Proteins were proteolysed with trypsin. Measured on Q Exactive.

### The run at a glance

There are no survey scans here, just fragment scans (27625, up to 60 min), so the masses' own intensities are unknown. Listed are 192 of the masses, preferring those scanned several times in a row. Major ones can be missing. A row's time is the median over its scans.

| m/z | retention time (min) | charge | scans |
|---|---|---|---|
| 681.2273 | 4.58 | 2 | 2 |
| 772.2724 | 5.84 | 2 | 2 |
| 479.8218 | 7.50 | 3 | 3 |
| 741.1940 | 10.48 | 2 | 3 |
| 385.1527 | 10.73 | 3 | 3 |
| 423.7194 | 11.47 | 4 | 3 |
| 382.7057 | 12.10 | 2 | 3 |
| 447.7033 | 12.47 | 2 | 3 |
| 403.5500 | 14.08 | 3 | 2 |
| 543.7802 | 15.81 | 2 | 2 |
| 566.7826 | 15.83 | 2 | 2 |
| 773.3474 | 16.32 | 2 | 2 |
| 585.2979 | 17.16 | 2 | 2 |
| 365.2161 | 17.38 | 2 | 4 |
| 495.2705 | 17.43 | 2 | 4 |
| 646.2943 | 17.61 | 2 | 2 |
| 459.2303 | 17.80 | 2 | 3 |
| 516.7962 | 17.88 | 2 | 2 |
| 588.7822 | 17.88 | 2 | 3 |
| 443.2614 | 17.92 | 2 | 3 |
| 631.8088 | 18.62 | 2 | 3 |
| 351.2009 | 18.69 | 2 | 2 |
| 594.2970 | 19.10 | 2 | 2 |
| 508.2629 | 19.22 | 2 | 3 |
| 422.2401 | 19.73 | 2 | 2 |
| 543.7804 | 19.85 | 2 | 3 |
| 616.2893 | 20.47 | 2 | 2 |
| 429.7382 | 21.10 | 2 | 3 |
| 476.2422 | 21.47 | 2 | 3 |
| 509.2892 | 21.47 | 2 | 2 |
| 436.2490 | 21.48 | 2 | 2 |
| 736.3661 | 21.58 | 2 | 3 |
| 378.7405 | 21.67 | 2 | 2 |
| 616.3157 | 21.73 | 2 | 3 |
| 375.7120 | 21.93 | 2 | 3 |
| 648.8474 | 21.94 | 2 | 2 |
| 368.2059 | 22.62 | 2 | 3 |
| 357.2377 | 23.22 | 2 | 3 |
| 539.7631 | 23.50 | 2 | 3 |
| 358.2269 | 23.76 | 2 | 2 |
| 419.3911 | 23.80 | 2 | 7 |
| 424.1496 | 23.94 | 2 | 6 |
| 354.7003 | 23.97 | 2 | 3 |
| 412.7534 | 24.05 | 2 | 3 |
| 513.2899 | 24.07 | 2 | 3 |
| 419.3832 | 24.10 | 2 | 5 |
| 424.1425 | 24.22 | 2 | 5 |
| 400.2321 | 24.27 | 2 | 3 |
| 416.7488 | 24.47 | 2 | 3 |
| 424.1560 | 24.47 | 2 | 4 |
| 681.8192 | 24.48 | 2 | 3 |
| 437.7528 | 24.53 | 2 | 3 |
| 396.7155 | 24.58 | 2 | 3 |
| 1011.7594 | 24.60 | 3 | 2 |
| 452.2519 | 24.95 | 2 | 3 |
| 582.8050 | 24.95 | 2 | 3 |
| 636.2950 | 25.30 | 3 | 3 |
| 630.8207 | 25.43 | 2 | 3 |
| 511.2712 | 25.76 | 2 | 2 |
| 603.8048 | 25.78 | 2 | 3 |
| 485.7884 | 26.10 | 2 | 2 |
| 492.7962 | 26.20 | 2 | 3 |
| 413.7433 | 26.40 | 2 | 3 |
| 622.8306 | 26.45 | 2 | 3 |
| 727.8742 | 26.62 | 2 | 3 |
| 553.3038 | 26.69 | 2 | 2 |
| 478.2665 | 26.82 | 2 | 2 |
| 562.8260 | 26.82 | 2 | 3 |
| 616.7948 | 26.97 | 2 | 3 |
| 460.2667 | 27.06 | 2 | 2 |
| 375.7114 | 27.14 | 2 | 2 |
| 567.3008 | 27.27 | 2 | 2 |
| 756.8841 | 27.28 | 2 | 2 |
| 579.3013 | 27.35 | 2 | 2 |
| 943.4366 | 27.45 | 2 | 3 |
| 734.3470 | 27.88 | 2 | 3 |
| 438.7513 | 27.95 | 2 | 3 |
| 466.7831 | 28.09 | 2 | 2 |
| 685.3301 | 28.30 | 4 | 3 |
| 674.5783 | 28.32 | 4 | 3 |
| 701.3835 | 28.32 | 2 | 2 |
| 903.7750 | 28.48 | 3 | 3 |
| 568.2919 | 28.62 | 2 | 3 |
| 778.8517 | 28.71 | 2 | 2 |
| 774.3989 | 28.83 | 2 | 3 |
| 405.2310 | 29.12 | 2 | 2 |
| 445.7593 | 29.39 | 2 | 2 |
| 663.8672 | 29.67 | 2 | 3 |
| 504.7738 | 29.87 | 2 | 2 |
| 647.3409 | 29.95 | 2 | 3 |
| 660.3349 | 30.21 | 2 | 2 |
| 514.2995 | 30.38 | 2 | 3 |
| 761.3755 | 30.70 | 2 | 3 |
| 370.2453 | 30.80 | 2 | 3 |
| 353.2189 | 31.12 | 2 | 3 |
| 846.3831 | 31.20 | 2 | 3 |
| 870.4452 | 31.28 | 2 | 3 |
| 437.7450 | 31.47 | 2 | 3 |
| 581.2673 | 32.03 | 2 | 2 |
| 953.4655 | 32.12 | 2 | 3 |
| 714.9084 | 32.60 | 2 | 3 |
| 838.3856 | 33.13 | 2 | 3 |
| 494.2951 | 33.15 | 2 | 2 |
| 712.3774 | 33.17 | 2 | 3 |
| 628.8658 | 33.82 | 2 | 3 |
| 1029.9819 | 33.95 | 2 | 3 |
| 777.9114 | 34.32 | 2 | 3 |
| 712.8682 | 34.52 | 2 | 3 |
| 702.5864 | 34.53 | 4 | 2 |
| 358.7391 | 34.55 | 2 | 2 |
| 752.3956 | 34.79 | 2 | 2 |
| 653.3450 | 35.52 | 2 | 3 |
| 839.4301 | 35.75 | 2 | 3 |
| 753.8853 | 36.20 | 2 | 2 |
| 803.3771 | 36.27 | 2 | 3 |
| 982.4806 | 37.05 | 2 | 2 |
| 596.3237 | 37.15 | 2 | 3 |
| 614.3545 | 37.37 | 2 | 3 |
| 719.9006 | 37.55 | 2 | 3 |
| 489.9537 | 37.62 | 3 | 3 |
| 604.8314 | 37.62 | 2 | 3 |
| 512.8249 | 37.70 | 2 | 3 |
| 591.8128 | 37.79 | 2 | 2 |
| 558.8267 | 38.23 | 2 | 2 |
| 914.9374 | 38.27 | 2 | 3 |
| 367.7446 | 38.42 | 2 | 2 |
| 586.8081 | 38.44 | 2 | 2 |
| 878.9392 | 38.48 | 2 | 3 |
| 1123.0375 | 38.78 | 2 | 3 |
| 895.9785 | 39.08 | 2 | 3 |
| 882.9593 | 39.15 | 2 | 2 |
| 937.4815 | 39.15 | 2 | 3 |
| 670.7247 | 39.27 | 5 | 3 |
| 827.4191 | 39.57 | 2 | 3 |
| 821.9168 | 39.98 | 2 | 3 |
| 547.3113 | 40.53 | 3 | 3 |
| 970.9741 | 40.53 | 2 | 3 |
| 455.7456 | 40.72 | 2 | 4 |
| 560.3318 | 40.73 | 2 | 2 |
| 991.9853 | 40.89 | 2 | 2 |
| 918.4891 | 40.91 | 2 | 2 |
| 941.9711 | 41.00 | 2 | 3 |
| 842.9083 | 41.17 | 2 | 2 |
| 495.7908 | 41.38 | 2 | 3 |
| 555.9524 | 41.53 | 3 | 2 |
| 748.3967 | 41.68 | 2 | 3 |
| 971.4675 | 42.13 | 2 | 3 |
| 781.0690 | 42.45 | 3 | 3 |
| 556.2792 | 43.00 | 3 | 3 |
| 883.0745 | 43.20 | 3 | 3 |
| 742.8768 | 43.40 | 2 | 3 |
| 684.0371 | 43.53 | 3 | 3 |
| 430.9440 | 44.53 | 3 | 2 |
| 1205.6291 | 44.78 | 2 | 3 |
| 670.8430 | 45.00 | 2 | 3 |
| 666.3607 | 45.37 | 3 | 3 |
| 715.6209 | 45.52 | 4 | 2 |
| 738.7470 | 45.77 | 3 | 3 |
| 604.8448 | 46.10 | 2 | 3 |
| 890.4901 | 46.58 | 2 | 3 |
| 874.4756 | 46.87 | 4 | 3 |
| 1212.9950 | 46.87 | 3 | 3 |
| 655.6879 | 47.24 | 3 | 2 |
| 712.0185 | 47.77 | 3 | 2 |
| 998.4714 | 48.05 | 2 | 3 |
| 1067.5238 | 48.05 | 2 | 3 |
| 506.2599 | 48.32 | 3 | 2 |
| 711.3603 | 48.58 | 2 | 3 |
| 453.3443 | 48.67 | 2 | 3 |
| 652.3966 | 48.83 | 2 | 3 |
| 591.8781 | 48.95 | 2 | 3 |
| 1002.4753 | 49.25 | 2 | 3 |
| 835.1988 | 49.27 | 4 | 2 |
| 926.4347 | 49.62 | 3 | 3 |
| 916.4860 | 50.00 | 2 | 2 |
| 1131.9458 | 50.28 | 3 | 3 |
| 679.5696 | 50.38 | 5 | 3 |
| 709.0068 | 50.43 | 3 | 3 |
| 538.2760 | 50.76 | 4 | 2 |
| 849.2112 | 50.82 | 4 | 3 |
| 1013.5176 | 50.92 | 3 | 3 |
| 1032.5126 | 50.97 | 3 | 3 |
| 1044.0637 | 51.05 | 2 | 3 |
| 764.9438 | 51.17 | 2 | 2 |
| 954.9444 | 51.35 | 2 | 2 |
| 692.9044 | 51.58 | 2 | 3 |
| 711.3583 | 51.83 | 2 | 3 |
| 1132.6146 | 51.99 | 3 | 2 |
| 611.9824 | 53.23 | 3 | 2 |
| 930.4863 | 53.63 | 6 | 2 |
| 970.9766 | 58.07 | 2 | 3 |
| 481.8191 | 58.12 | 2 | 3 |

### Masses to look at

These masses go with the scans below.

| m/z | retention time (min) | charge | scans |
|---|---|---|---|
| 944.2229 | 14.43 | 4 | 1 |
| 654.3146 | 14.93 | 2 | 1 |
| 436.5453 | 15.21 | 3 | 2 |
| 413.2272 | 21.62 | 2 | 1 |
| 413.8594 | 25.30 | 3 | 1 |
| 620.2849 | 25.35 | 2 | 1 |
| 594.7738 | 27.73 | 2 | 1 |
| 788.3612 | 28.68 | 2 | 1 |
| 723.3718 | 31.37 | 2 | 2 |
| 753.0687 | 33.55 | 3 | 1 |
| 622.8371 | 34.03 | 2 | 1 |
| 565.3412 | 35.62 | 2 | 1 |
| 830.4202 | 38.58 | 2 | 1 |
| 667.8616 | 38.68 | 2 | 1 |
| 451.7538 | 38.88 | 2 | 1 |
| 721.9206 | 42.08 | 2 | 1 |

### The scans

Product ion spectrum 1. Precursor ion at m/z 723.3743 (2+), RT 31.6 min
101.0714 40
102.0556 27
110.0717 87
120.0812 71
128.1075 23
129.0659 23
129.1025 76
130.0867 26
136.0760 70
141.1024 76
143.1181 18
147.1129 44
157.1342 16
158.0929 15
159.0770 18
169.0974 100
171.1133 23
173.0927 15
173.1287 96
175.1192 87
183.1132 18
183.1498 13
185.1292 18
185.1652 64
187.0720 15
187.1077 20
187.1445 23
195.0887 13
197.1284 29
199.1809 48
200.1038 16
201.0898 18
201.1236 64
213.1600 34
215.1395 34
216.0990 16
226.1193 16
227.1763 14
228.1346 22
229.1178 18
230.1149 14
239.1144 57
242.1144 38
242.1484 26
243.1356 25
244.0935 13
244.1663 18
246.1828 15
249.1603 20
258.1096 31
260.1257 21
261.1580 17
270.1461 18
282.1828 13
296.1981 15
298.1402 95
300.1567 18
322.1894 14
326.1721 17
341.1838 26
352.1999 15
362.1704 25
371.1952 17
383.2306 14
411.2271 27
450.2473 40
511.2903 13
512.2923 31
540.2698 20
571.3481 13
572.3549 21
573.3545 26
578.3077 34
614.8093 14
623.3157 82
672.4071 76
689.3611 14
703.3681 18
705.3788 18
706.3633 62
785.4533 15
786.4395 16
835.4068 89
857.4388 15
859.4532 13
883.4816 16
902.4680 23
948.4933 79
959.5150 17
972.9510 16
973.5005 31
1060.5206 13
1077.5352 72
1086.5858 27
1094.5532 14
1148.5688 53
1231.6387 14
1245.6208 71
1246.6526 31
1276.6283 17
Fragment ions:
m/z 101.07: Q immonium
m/z 102.06: E immonium
m/z 120.08: F immonium
m/z 158.09: y1-NH3
m/z 173.13: a2
m/z 175.12: y1
m/z 183.11: b2-H2O
m/z 201.12: b2
m/z 270.15: int(TPA)
m/z 298.14: int(PAE)
m/z 322.19: y2
m/z 371.20: int(LEQ)
m/z 411.23: int(PAEL)
m/z 450.25: y4
m/z 540.27: int(PAELE)
m/z 578.31: y5
m/z 623.32: y11++
m/z 706.36: y6
m/z 835.41: y7
m/z 948.49: y8
m/z 1077.54: y9
m/z 1148.57: y10
m/z 1245.62: y11
Sequence: VTPAELEQQGAFR - 99%

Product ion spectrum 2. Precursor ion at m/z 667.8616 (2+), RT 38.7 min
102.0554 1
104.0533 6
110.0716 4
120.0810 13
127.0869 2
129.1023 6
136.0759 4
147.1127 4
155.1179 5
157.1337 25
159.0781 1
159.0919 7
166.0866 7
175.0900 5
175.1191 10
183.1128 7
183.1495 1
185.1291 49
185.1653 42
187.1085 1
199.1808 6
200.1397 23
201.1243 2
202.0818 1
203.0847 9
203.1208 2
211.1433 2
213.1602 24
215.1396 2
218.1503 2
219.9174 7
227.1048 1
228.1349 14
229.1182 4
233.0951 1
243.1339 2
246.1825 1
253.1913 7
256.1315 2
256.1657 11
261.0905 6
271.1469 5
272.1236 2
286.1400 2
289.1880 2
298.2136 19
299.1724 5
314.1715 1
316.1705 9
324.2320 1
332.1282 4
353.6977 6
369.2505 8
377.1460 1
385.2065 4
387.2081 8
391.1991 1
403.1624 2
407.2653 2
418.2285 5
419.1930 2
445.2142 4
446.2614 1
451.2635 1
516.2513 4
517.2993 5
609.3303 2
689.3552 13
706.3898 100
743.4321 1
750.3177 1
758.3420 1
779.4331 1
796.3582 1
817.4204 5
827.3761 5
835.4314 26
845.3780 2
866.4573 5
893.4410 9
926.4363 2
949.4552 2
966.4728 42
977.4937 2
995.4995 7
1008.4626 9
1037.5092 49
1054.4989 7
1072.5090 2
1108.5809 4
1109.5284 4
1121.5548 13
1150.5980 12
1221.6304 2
Fragment ions:
m/z 102.06: E immonium
m/z 104.05: M immonium
m/z 136.08: Y immonium
m/z 157.13: a2
m/z 159.08: int(GT)
m/z 175.09: int(AM-CO)
m/z 175.12: y1
m/z 185.13: b2
m/z 203.08: int(AM)
m/z 227.10: int(EP)
m/z 233.10: int(ME-CO)
m/z 256.13: int(PGT)
m/z 256.17: int(AIA)
m/z 261.09: int(ME)
m/z 298.21: b3
m/z 316.17: int(IAM)
m/z 332.13: int(AME)
m/z 353.70: y6++
m/z 369.25: b4
m/z 387.21: int(AIAM)
m/z 419.19: int(PGTY)
m/z 445.21: int(IAME)
m/z 451.26: y3
m/z 609.33: y5
m/z 689.36: y6-NH3
m/z 706.39: y6
m/z 817.42: y7-H2O
m/z 835.43: y7
m/z 949.46: y8-NH3
m/z 966.47: y8
m/z 1037.51: y9
m/z 1150.60: y10
m/z 1221.63: y11
Sequence: LAIAMEPGTYIR - 99%

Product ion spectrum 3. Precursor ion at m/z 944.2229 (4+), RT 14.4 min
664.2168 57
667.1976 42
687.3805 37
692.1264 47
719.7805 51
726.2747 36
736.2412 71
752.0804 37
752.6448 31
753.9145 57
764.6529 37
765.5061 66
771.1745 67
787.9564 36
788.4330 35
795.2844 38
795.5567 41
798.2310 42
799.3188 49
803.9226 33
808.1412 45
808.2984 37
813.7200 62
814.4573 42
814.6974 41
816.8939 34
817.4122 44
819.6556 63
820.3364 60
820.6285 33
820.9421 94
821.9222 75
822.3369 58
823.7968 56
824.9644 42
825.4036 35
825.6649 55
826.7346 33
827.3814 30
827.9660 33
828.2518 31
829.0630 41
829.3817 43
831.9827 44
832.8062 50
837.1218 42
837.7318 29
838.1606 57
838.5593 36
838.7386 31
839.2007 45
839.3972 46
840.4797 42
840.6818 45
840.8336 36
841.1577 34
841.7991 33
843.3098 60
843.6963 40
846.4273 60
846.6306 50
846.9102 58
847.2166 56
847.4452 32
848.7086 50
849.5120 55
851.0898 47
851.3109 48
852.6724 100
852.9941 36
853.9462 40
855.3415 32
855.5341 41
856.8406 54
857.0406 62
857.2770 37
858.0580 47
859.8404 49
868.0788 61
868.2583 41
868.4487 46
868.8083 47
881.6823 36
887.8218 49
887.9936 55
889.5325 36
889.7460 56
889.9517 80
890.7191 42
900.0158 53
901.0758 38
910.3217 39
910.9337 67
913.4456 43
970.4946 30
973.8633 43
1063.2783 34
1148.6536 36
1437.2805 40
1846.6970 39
Fragment ions: none made
Sequence: unidentified

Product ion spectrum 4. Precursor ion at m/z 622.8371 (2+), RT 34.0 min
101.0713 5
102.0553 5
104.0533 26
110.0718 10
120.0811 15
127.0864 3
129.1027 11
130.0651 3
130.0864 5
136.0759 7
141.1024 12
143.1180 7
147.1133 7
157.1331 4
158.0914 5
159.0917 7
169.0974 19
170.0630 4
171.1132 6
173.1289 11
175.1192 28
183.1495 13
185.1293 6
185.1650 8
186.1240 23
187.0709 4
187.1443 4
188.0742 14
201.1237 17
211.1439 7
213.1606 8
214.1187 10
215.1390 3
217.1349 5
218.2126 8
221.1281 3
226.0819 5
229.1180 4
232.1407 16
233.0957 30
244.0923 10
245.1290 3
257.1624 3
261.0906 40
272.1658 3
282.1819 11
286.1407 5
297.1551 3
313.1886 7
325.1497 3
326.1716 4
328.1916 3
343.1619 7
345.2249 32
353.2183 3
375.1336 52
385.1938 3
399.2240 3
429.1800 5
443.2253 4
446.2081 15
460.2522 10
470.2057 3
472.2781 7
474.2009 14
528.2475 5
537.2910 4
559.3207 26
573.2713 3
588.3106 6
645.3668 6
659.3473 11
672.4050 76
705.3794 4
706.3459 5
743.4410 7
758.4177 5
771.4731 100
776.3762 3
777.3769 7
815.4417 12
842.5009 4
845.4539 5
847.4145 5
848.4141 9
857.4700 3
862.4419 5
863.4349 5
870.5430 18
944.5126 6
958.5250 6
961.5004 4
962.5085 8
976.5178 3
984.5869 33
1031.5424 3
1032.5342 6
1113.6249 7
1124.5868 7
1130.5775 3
Fragment ions:
m/z 102.06: E immonium
m/z 104.05: M immonium
m/z 143.12: int(AV-CO)
m/z 158.09: y1-NH3
m/z 171.11: int(AV)
m/z 175.12: y1
m/z 185.17: int(VI-CO)
m/z 186.12: int(NV-CO)
m/z 187.07: int(DA)
m/z 213.16: int(VI)
m/z 214.12: int(NV)
m/z 226.08: int(EN-H2O)
m/z 233.10: a2
m/z 244.09: int(EN)
m/z 257.16: y2-NH3
m/z 261.09: b2
m/z 286.14: int(VDA)
m/z 313.19: int(NVV)
m/z 325.15: int(ENV-H2O)
m/z 343.16: int(ENV)
m/z 345.22: y3
m/z 375.13: b3
m/z 399.22: int(IVDA)
m/z 443.23: y4-NH3
m/z 446.21: a4
m/z 460.25: y4
m/z 474.20: b4
m/z 559.32: y5
m/z 573.27: b5
m/z 672.41: y6
m/z 771.47: y7
m/z 870.54: y8
m/z 984.59: y9
m/z 1113.62: y10
Sequence: MENVVIVDAVR - 99%

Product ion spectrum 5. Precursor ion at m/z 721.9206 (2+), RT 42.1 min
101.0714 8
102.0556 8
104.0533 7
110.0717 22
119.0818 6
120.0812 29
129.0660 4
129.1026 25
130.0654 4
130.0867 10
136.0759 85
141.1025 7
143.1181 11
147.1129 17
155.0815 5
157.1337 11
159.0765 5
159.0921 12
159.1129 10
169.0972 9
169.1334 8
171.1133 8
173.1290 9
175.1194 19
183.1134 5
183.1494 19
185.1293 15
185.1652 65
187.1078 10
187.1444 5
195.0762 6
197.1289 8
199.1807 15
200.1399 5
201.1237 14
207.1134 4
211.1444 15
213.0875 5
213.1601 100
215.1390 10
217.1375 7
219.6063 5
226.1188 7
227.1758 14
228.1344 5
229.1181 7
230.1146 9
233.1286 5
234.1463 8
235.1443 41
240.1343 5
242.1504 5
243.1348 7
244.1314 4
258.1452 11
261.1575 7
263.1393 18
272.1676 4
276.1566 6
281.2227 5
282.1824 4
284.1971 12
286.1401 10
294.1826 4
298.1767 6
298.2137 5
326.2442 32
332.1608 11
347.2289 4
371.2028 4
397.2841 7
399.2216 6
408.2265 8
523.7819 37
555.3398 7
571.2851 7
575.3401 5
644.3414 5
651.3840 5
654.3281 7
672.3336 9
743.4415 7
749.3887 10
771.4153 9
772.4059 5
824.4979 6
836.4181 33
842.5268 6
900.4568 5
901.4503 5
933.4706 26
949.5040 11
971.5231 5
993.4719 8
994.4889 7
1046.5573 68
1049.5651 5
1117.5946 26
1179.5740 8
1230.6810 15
Fragment ions:
m/z 102.06: E immonium
m/z 129.10: y1-H2O
m/z 130.09: y1-NH3
m/z 147.11: y1
m/z 185.17: a2
m/z 213.16: b2
m/z 258.15: y2-H2O
m/z 276.16: y2
m/z 282.18: int(IAP)
m/z 284.20: int(VIA)
m/z 298.18: int(PLS)
m/z 326.24: b3
m/z 397.28: b4
m/z 523.78: y9++
m/z 575.34: y5
m/z 749.39: y6
m/z 836.42: y7
m/z 949.50: y8
m/z 1046.56: y9
m/z 1117.59: y10
m/z 1230.68: y11
Sequence: LVIAPLSC(+71.04)SLVEK - 99%

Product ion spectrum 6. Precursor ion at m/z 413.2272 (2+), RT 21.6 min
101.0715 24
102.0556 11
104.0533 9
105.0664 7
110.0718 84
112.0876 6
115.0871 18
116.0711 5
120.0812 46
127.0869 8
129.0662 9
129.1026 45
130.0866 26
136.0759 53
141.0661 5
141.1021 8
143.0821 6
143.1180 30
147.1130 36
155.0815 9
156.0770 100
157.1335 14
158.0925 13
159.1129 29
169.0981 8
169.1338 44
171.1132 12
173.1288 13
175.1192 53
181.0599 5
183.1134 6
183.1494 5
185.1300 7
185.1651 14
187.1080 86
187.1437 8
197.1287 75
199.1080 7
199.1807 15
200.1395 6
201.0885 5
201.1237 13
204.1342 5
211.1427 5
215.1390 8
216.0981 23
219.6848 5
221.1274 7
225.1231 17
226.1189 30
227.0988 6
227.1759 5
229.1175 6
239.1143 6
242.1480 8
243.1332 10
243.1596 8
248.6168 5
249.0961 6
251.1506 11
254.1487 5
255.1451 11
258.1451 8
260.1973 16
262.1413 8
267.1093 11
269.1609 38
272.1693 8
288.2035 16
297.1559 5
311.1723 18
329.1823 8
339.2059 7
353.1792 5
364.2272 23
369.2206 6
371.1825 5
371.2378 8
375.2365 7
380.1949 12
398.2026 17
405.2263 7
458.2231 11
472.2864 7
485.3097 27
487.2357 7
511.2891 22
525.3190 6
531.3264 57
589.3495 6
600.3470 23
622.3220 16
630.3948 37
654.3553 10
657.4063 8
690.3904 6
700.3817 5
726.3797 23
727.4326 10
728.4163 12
Fragment ions: none made
Sequence: unidentified

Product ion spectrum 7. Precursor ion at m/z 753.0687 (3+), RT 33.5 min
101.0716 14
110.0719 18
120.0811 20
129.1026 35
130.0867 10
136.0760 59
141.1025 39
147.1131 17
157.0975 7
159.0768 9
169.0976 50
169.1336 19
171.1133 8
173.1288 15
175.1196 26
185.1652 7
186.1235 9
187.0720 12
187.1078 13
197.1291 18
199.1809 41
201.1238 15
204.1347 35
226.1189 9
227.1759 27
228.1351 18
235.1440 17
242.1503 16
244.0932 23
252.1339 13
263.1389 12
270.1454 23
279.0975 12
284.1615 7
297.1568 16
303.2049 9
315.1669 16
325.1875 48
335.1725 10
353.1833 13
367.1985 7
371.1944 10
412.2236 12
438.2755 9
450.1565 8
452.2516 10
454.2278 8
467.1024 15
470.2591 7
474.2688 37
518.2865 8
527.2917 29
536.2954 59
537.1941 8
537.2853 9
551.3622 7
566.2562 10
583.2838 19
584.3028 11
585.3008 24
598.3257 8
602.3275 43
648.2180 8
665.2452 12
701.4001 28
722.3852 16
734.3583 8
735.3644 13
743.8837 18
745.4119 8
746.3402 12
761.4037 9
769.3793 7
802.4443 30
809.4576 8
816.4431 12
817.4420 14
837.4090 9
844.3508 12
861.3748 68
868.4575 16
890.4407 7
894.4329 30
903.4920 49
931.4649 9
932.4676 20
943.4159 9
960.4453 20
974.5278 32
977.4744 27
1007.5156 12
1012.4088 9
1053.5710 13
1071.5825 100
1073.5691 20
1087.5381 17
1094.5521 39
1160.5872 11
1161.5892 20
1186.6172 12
Fragment ions:
m/z 101.07: Q immonium
m/z 129.10: y1-H2O
m/z 130.09: y1-NH3
m/z 136.08: Y immonium
m/z 147.11: y1
m/z 186.12: y2-H2O
m/z 187.11: y2-NH3
m/z 199.18: a2
m/z 204.13: y2
m/z 227.18: b2
m/z 252.13: int(PAT-H2O)
m/z 270.15: int(PAT)
m/z 297.16: int(VQS-H2O)
m/z 303.20: y3
m/z 315.17: int(VQS)
m/z 325.19: int(PVQ)
m/z 371.19: int(PATT)
m/z 412.22: int(PVQS)
m/z 438.28: int(LPVQ)
m/z 452.25: y9++
m/z 470.26: int(PATTV)
m/z 474.27: y5
m/z 527.29: y11-H2O++
m/z 536.30: y11++
m/z 551.36: b5
m/z 583.28: int(PVQSGN)
m/z 585.30: y6-NH3
m/z 598.33: int(PATTVQ)
m/z 602.33: y6
m/z 701.40: y7
m/z 802.44: y8
m/z 809.46: b8
m/z 903.49: y9
m/z 974.53: y10
m/z 1053.57: y11-H2O
m/z 1071.58: y11
m/z 1087.54: b10
m/z 1186.62: b11
Sequence: ILPVQSGNYDVPATTVQGNVGK - 99%

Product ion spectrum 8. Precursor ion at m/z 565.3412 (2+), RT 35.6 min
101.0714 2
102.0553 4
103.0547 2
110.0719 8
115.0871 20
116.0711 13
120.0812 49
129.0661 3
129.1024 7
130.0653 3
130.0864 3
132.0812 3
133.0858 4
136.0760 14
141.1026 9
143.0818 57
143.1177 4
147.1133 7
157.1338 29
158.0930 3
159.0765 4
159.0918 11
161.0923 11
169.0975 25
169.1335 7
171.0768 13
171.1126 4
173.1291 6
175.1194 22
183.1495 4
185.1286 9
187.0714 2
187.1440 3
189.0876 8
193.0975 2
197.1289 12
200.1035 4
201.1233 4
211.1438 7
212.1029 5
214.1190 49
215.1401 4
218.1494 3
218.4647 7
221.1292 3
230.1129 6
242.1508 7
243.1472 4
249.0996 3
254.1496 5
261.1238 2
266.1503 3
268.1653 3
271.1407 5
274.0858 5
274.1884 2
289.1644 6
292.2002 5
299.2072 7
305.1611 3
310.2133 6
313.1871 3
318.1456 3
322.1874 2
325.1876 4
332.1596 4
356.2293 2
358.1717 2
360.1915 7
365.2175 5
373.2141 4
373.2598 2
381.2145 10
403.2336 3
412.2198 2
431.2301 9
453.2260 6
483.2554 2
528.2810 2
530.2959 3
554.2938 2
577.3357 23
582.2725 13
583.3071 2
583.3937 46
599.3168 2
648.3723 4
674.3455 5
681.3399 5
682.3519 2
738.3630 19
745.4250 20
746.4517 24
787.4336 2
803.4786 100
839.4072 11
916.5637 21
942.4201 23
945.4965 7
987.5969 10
Fragment ions:
m/z 115.09: a2
m/z 136.08: Y immonium
m/z 143.08: b2
m/z 158.09: y1-NH3
m/z 175.12: y1
m/z 214.12: b3
m/z 242.15: int(AIG)
m/z 274.19: y2
m/z 292.20: y5++
m/z 310.21: int(PLV)
m/z 313.19: int(AAIG)
m/z 318.15: int(GYP)
m/z 356.23: y3-NH3
m/z 365.22: y6-NH3++
m/z 373.26: y3
m/z 431.23: int(IGYP)
m/z 583.39: y5
m/z 746.45: y6
m/z 803.48: y7
m/z 916.56: y8
m/z 987.60: y9
Sequence: AAAIGYPLVVR - 99%

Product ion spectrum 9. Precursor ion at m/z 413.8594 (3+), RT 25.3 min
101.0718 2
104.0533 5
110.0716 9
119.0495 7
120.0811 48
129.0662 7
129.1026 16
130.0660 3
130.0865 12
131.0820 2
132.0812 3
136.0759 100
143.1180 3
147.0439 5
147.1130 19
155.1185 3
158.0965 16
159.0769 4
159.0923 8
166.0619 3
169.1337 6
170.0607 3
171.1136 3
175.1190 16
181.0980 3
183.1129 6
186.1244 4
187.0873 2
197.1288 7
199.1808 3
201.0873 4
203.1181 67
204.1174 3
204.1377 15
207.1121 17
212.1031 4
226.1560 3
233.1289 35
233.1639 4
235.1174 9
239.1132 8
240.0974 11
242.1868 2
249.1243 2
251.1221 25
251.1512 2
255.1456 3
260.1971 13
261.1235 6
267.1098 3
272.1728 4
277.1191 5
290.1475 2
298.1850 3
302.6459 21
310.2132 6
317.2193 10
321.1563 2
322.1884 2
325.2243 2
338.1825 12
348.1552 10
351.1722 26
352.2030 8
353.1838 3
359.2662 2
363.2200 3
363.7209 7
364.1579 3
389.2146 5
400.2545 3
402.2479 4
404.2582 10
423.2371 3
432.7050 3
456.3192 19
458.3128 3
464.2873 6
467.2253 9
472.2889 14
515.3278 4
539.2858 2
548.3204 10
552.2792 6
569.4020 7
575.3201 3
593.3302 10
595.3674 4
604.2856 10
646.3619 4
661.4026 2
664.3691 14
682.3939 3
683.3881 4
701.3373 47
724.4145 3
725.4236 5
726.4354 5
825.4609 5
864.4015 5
Fragment ions:
m/z 104.05: M immonium
m/z 110.07: H immonium
m/z 120.08: F immonium
m/z 136.08: Y immonium
m/z 175.12: y1
m/z 251.12: a2
m/z 302.65: y4++
m/z 321.16: y2-NH3
m/z 338.18: y2
m/z 351.17: y5++
m/z 432.71: y6++
m/z 467.23: y3
m/z 604.29: y4
m/z 701.34: y5
m/z 864.40: y6
Sequence: FMPYPHEYR - 99%

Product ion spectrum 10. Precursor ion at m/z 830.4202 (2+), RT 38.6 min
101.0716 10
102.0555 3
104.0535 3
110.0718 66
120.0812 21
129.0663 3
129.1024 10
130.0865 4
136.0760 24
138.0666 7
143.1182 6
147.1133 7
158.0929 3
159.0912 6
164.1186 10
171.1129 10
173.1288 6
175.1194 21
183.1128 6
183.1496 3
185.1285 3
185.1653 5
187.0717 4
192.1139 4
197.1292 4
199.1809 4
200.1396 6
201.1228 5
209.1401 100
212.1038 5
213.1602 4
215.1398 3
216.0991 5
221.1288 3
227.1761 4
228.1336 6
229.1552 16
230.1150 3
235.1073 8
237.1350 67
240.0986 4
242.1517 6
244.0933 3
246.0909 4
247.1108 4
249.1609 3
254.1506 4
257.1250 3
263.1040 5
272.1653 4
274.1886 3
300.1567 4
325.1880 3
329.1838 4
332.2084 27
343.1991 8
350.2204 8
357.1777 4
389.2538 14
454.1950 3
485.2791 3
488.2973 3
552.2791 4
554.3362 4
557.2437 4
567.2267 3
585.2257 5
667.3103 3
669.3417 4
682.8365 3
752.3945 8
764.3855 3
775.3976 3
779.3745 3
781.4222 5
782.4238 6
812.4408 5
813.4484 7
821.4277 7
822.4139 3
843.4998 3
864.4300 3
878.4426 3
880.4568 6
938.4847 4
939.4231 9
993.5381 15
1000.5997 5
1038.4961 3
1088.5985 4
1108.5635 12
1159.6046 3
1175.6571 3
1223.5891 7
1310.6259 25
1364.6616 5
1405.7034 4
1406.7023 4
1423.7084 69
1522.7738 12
Fragment ions:
m/z 101.07: Q immonium
m/z 110.07: H immonium
m/z 120.08: F immonium
m/z 158.09: y1-NH3
m/z 173.13: int(LS-CO)
m/z 175.12: y1
m/z 183.11: int(LS-H2O)
m/z 185.17: int(VL-CO)
m/z 197.13: int(LT-H2O)
m/z 201.12: int(LS)
m/z 209.14: a2
m/z 212.10: int(QT-H2O)
m/z 213.16: int(VL)
m/z 215.14: int(LT)
m/z 230.12: int(QT)
m/z 235.11: int(FD-CO)
m/z 237.14: b2
m/z 242.15: int(LQ)
m/z 263.10: int(FD)
m/z 325.19: int(LQT-H2O)
m/z 332.21: b3-H2O
m/z 343.20: int(LQT)
m/z 350.22: b3
m/z 357.18: int(DLQ)
m/z 389.25: y3
m/z 552.28: b5
m/z 667.31: b6
m/z 752.39: y6
m/z 880.46: y7
m/z 993.54: y8
m/z 1108.56: y9
m/z 1223.59: y10
m/z 1310.63: y11
m/z 1405.70: y12-H2O
m/z 1406.70: y12-H2O isotope
m/z 1423.71: y12
m/z 1522.77: y13
Sequence: HVLSDDLQTFDLTR - 99%

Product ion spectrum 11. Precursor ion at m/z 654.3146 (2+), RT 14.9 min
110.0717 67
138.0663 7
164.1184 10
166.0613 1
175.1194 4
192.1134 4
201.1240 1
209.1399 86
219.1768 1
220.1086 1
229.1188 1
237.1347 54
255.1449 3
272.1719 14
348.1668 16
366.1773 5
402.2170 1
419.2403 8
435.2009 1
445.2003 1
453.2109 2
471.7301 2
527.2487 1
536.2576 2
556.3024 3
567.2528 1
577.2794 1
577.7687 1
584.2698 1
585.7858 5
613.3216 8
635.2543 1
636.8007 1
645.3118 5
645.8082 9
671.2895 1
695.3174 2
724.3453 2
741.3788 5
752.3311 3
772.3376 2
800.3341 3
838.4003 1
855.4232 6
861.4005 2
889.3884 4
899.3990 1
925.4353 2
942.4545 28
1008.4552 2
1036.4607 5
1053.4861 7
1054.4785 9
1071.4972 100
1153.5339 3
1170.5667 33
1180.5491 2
Fragment ions:
m/z 110.07: H immonium
m/z 175.12: y1
m/z 201.12: int(VE-CO)
m/z 209.14: a2
m/z 229.12: int(VE)
m/z 237.13: b2
m/z 255.14: y2-NH3
m/z 272.17: y2
m/z 348.17: b3-H2O
m/z 366.18: b3
m/z 402.22: y3-NH3
m/z 419.24: y3
m/z 435.20: b4-H2O
m/z 445.20: b8++
m/z 453.21: b4
m/z 471.73: y8++
m/z 527.25: y9-H2O++
m/z 536.26: y9++
m/z 556.30: y4
m/z 567.25: b5
m/z 577.28: y10-NH3++
m/z 585.79: y10++
m/z 613.32: y5
m/z 645.31: precursor-H2O++
m/z 645.81: precursor-NH3++
m/z 695.32: b6
m/z 741.38: y6
m/z 752.33: b7
m/z 838.40: y7-NH3
m/z 855.42: y7
m/z 861.40: a8
m/z 889.39: b8
m/z 925.44: y8-NH3
m/z 942.45: y8
m/z 1036.46: b9
m/z 1053.49: y9-H2O
m/z 1054.48: y9-NH3
m/z 1071.50: y9
m/z 1153.53: y10-NH3
m/z 1170.57: y10
Sequence: HVESNQGHFPR - 99%

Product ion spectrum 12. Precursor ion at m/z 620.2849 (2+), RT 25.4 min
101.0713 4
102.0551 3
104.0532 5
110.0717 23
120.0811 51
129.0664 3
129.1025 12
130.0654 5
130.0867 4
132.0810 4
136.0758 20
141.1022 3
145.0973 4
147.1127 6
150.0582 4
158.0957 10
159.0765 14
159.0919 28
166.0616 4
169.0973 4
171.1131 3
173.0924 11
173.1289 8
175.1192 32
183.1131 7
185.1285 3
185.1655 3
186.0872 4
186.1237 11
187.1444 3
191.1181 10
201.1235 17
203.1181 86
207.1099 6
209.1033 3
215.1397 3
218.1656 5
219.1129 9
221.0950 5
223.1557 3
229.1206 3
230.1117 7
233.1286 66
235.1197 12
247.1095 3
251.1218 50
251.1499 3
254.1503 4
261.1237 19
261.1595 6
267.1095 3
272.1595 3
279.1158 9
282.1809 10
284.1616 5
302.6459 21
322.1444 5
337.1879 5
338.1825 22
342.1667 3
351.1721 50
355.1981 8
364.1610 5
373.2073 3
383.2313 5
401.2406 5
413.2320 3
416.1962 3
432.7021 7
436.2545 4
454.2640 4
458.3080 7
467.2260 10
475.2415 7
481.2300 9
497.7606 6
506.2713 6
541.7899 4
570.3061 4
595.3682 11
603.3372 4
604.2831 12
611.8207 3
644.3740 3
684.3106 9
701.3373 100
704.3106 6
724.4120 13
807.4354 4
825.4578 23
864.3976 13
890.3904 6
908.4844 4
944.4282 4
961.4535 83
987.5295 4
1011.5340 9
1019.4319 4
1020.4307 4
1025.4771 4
Same neutral mass as scan 9, at another charge and at about the same time. The peaks in common include scan 9's y2, y3, y4, y4++, y5, y5++, y6 and y6++.
Fragment ions:
m/z 102.06: E immonium
m/z 104.05: M immonium
m/z 110.07: H immonium
m/z 120.08: F immonium
m/z 136.08: Y immonium
m/z 175.12: y1
m/z 233.13: int(PY-CO)
m/z 235.12: int(PH)
m/z 251.12: a2
m/z 261.12: int(PY)
m/z 267.11: int(HE)
m/z 279.12: b2
m/z 302.65: y4++
m/z 338.18: y2
m/z 342.17: y5-H2O++
m/z 351.17: y5++
m/z 364.16: int(PHE)
m/z 432.70: y6++
m/z 467.23: y3
m/z 481.23: y7++
m/z 604.28: y4
m/z 684.31: y5-NH3
m/z 701.34: y5
m/z 864.40: y6
m/z 944.43: y7-NH3
m/z 961.45: y7
Sequence: FMPYPHEYR - 99%

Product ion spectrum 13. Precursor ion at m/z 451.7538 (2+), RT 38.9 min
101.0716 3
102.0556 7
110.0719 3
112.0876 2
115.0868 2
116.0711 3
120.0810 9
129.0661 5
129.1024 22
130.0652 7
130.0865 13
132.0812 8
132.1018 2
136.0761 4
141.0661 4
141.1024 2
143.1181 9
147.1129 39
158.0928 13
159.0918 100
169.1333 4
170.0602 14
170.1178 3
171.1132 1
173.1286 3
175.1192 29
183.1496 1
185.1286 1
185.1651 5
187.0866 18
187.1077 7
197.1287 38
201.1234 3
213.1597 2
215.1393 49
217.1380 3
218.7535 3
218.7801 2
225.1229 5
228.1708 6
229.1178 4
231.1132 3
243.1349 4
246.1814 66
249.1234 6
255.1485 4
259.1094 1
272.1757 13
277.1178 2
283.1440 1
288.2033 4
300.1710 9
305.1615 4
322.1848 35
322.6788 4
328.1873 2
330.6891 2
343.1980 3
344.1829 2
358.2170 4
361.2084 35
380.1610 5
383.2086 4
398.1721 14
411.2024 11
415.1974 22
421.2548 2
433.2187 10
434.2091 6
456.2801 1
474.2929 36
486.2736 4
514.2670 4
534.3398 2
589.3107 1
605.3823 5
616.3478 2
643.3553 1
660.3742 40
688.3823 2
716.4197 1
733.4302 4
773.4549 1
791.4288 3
Fragment ions:
m/z 102.06: a1
m/z 129.10: y1-H2O
m/z 130.09: y1-NH3
m/z 147.11: y1
m/z 159.09: W immonium
m/z 201.12: int(LD-CO)
m/z 215.14: a2
m/z 225.12: b2-H2O
m/z 228.17: y2-H2O
m/z 229.12: int(LD)
m/z 243.13: b2
m/z 246.18: y2
m/z 272.18: int(LW-CO)
m/z 300.17: int(LW)
m/z 328.19: int(LDV)
m/z 330.69: y5++
m/z 343.20: y3-H2O
m/z 344.18: y3-NH3
m/z 361.21: y3
m/z 411.20: b3-H2O
m/z 415.20: int(WLD)
m/z 456.28: y4-H2O
m/z 474.29: y4
m/z 514.27: int(WLDV)
m/z 660.37: y5
m/z 773.45: y6
Sequence: ELWLDVK - 99%

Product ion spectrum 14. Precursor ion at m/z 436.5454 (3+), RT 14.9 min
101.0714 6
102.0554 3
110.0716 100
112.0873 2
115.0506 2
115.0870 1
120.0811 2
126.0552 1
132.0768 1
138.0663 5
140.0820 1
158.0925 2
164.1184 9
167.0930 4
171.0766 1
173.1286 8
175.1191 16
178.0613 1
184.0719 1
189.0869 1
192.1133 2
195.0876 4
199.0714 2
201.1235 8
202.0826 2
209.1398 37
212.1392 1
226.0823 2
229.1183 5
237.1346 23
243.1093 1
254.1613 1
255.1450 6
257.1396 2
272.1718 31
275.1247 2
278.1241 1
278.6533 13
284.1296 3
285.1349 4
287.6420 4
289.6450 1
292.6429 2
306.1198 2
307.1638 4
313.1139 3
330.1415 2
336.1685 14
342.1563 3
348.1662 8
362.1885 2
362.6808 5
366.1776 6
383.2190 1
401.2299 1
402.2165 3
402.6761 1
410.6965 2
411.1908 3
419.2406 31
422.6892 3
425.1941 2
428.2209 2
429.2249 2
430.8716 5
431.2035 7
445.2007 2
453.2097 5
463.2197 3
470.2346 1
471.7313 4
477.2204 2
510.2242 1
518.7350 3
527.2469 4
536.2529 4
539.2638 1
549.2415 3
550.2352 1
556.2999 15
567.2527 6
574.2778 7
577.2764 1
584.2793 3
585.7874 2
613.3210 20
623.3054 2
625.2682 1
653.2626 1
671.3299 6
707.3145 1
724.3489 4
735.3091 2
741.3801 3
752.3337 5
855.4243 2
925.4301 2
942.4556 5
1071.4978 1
The same neutral mass as scan 11, in a different charge state and at about the same time. Shared peaks include that scan's y5, y6, y7, y8, y8++, y9, y9++ and y10++.
Fragment ions:
m/z 101.07: Q immonium
m/z 102.06: E immonium
m/z 110.07: H immonium
m/z 112.09: R-NH3 immonium
m/z 120.08: F immonium
m/z 158.09: y1-NH3
m/z 167.09: int(GH-CO)
m/z 175.12: y1
m/z 184.07: int(SN-H2O)
m/z 195.09: int(GH)
m/z 201.12: int(VE-CO)
m/z 202.08: int(SN)
m/z 209.14: a2
m/z 229.12: int(VE)
m/z 237.13: b2
m/z 243.11: int(NQ)
m/z 254.16: y2-H2O
m/z 255.15: y2-NH3
m/z 257.14: int(HF-CO)
m/z 272.17: y2
m/z 275.12: b5-H2O++
m/z 278.65: y4++
m/z 284.13: b5++
m/z 285.13: int(HF)
m/z 307.16: y5++
m/z 330.14: int(SNQ)
m/z 342.16: int(GHF)
m/z 348.17: b3-H2O
m/z 362.68: y6-NH3++
m/z 366.18: b3
m/z 401.23: y3-H2O
m/z 402.22: y3-NH3
m/z 419.24: y3
m/z 430.87: precursor-NH3+++
m/z 431.20: precursor-NH3+++ isotope
m/z 445.20: b8++
m/z 453.21: b4
m/z 463.22: y8-NH3++
m/z 471.73: y8++
m/z 510.22: b9-NH3++
m/z 518.74: b9++
m/z 527.25: y9-H2O++
m/z 536.25: y9++
m/z 549.24: b5-H2O
m/z 556.30: y4
m/z 567.25: b5
m/z 577.28: y10-NH3++
m/z 585.79: y10++
m/z 613.32: y5
m/z 724.35: y6-NH3
m/z 735.31: b7-NH3
m/z 741.38: y6
m/z 752.33: b7
m/z 855.42: y7
m/z 925.43: y8-NH3
m/z 942.46: y8
m/z 1071.50: y9
Sequence: HVESNQGHFPR - 99%

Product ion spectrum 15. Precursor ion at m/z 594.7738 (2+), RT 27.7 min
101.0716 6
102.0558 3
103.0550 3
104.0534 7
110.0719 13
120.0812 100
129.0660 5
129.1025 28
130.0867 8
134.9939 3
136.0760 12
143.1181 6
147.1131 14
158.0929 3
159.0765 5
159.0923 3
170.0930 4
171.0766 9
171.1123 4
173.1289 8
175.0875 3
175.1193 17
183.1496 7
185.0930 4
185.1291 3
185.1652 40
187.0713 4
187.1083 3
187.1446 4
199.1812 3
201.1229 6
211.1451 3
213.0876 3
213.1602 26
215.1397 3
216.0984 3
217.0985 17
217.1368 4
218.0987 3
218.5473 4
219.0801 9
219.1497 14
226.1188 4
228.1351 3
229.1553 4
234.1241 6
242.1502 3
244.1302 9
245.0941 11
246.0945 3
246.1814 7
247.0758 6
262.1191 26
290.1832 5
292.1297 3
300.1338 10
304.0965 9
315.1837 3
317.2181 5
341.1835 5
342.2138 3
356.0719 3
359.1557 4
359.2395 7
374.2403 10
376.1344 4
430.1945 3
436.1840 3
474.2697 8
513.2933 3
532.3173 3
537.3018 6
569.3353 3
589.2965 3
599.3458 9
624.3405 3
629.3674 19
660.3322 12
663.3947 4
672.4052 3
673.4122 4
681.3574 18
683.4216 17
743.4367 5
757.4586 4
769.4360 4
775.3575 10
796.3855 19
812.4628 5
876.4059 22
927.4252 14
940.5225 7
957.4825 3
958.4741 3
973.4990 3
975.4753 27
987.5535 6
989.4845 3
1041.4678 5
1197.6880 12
Fragment ions:
m/z 104.05: M immonium
m/z 120.08: F immonium
m/z 129.10: y1-H2O
m/z 130.09: y1-NH3
m/z 136.08: Y immonium
m/z 147.11: y1
m/z 228.14: int(GAV)
m/z 229.16: y2-NH3
m/z 234.12: a2
m/z 245.09: b2-NH3
m/z 246.18: y2
m/z 262.12: b2
m/z 292.13: int(YGA)
m/z 304.10: int(MN(+0.98)G)
m/z 317.22: y3
m/z 341.18: y7++
m/z 374.24: y4
m/z 376.13: b3-NH3
m/z 537.30: y5
m/z 624.34: y6
m/z 681.36: y7
m/z 796.39: y8
m/z 927.43: y9
m/z 1041.47: y10
Sequence: FNMN(+0.98)GSYGAVK - 99%

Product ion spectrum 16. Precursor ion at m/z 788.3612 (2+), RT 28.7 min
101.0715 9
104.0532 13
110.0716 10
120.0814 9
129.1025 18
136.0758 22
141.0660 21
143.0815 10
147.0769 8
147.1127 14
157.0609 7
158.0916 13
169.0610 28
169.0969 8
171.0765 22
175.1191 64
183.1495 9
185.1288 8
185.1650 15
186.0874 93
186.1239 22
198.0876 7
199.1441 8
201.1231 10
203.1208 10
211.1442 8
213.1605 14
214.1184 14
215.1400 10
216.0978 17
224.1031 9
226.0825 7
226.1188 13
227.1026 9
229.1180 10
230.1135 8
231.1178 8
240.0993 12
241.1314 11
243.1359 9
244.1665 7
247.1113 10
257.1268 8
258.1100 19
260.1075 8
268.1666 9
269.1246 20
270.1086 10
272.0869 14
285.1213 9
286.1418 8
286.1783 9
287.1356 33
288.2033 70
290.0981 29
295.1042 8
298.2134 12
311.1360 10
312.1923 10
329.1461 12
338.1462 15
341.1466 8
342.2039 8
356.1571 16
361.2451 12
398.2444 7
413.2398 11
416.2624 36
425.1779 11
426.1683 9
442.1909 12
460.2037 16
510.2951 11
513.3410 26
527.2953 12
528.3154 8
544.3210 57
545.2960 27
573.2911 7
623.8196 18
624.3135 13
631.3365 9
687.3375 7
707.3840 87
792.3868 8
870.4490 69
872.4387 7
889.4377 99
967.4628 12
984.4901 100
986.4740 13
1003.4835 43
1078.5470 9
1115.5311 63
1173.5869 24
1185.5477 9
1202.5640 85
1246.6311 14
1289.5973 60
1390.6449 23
Fragment ions:
m/z 101.07: Q immonium
m/z 104.05: M immonium
m/z 136.08: Y immonium
m/z 158.09: a2
m/z 169.06: b2-NH3
m/z 175.12: y1
m/z 186.09: b2
m/z 198.09: int(NT-H2O)
m/z 216.10: int(NT)
m/z 257.13: int(QQ)
m/z 269.12: b3-H2O
m/z 270.11: b3-NH3
m/z 287.14: b3
m/z 288.20: y2
m/z 356.16: b4-H2O
m/z 416.26: y3
m/z 527.30: y4-NH3
m/z 544.32: y4
m/z 707.38: y5
m/z 870.45: y6
m/z 967.46: y7-NH3
m/z 984.49: y7
m/z 1115.53: y8
m/z 1185.55: y9-NH3
m/z 1202.56: y9
m/z 1289.60: y10
m/z 1390.64: y11
Sequence: ANTSSMNYYQQLR - 90%

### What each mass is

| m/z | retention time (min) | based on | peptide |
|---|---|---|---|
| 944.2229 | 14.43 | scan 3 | unknown |
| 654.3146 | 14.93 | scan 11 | HVESNQGHFPR |
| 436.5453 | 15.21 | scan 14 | HVESNQGHFPR |
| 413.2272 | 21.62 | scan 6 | unknown |
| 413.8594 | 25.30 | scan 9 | FMPYPHEYR |
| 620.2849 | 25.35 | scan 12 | FMPYPHEYR |
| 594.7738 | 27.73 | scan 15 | FNMN(+0.98)GSYGAVK |
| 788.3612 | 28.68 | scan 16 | ANTSSMNYYQQLR |
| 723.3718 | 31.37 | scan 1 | VTPAELEQQGAFR |
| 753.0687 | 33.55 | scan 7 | ILPVQSGNYDVPATTVQGNVGK |
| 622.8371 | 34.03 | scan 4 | MENVVIVDAVR |
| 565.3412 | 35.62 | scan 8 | AAAIGYPLVVR |
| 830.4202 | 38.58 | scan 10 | HVLSDDLQTFDLTR |
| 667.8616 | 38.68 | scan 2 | LAIAMEPGTYIR |
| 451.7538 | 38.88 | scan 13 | ELWLDVK |
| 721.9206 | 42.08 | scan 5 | LVIAPLSC(+71.04)SLVEK |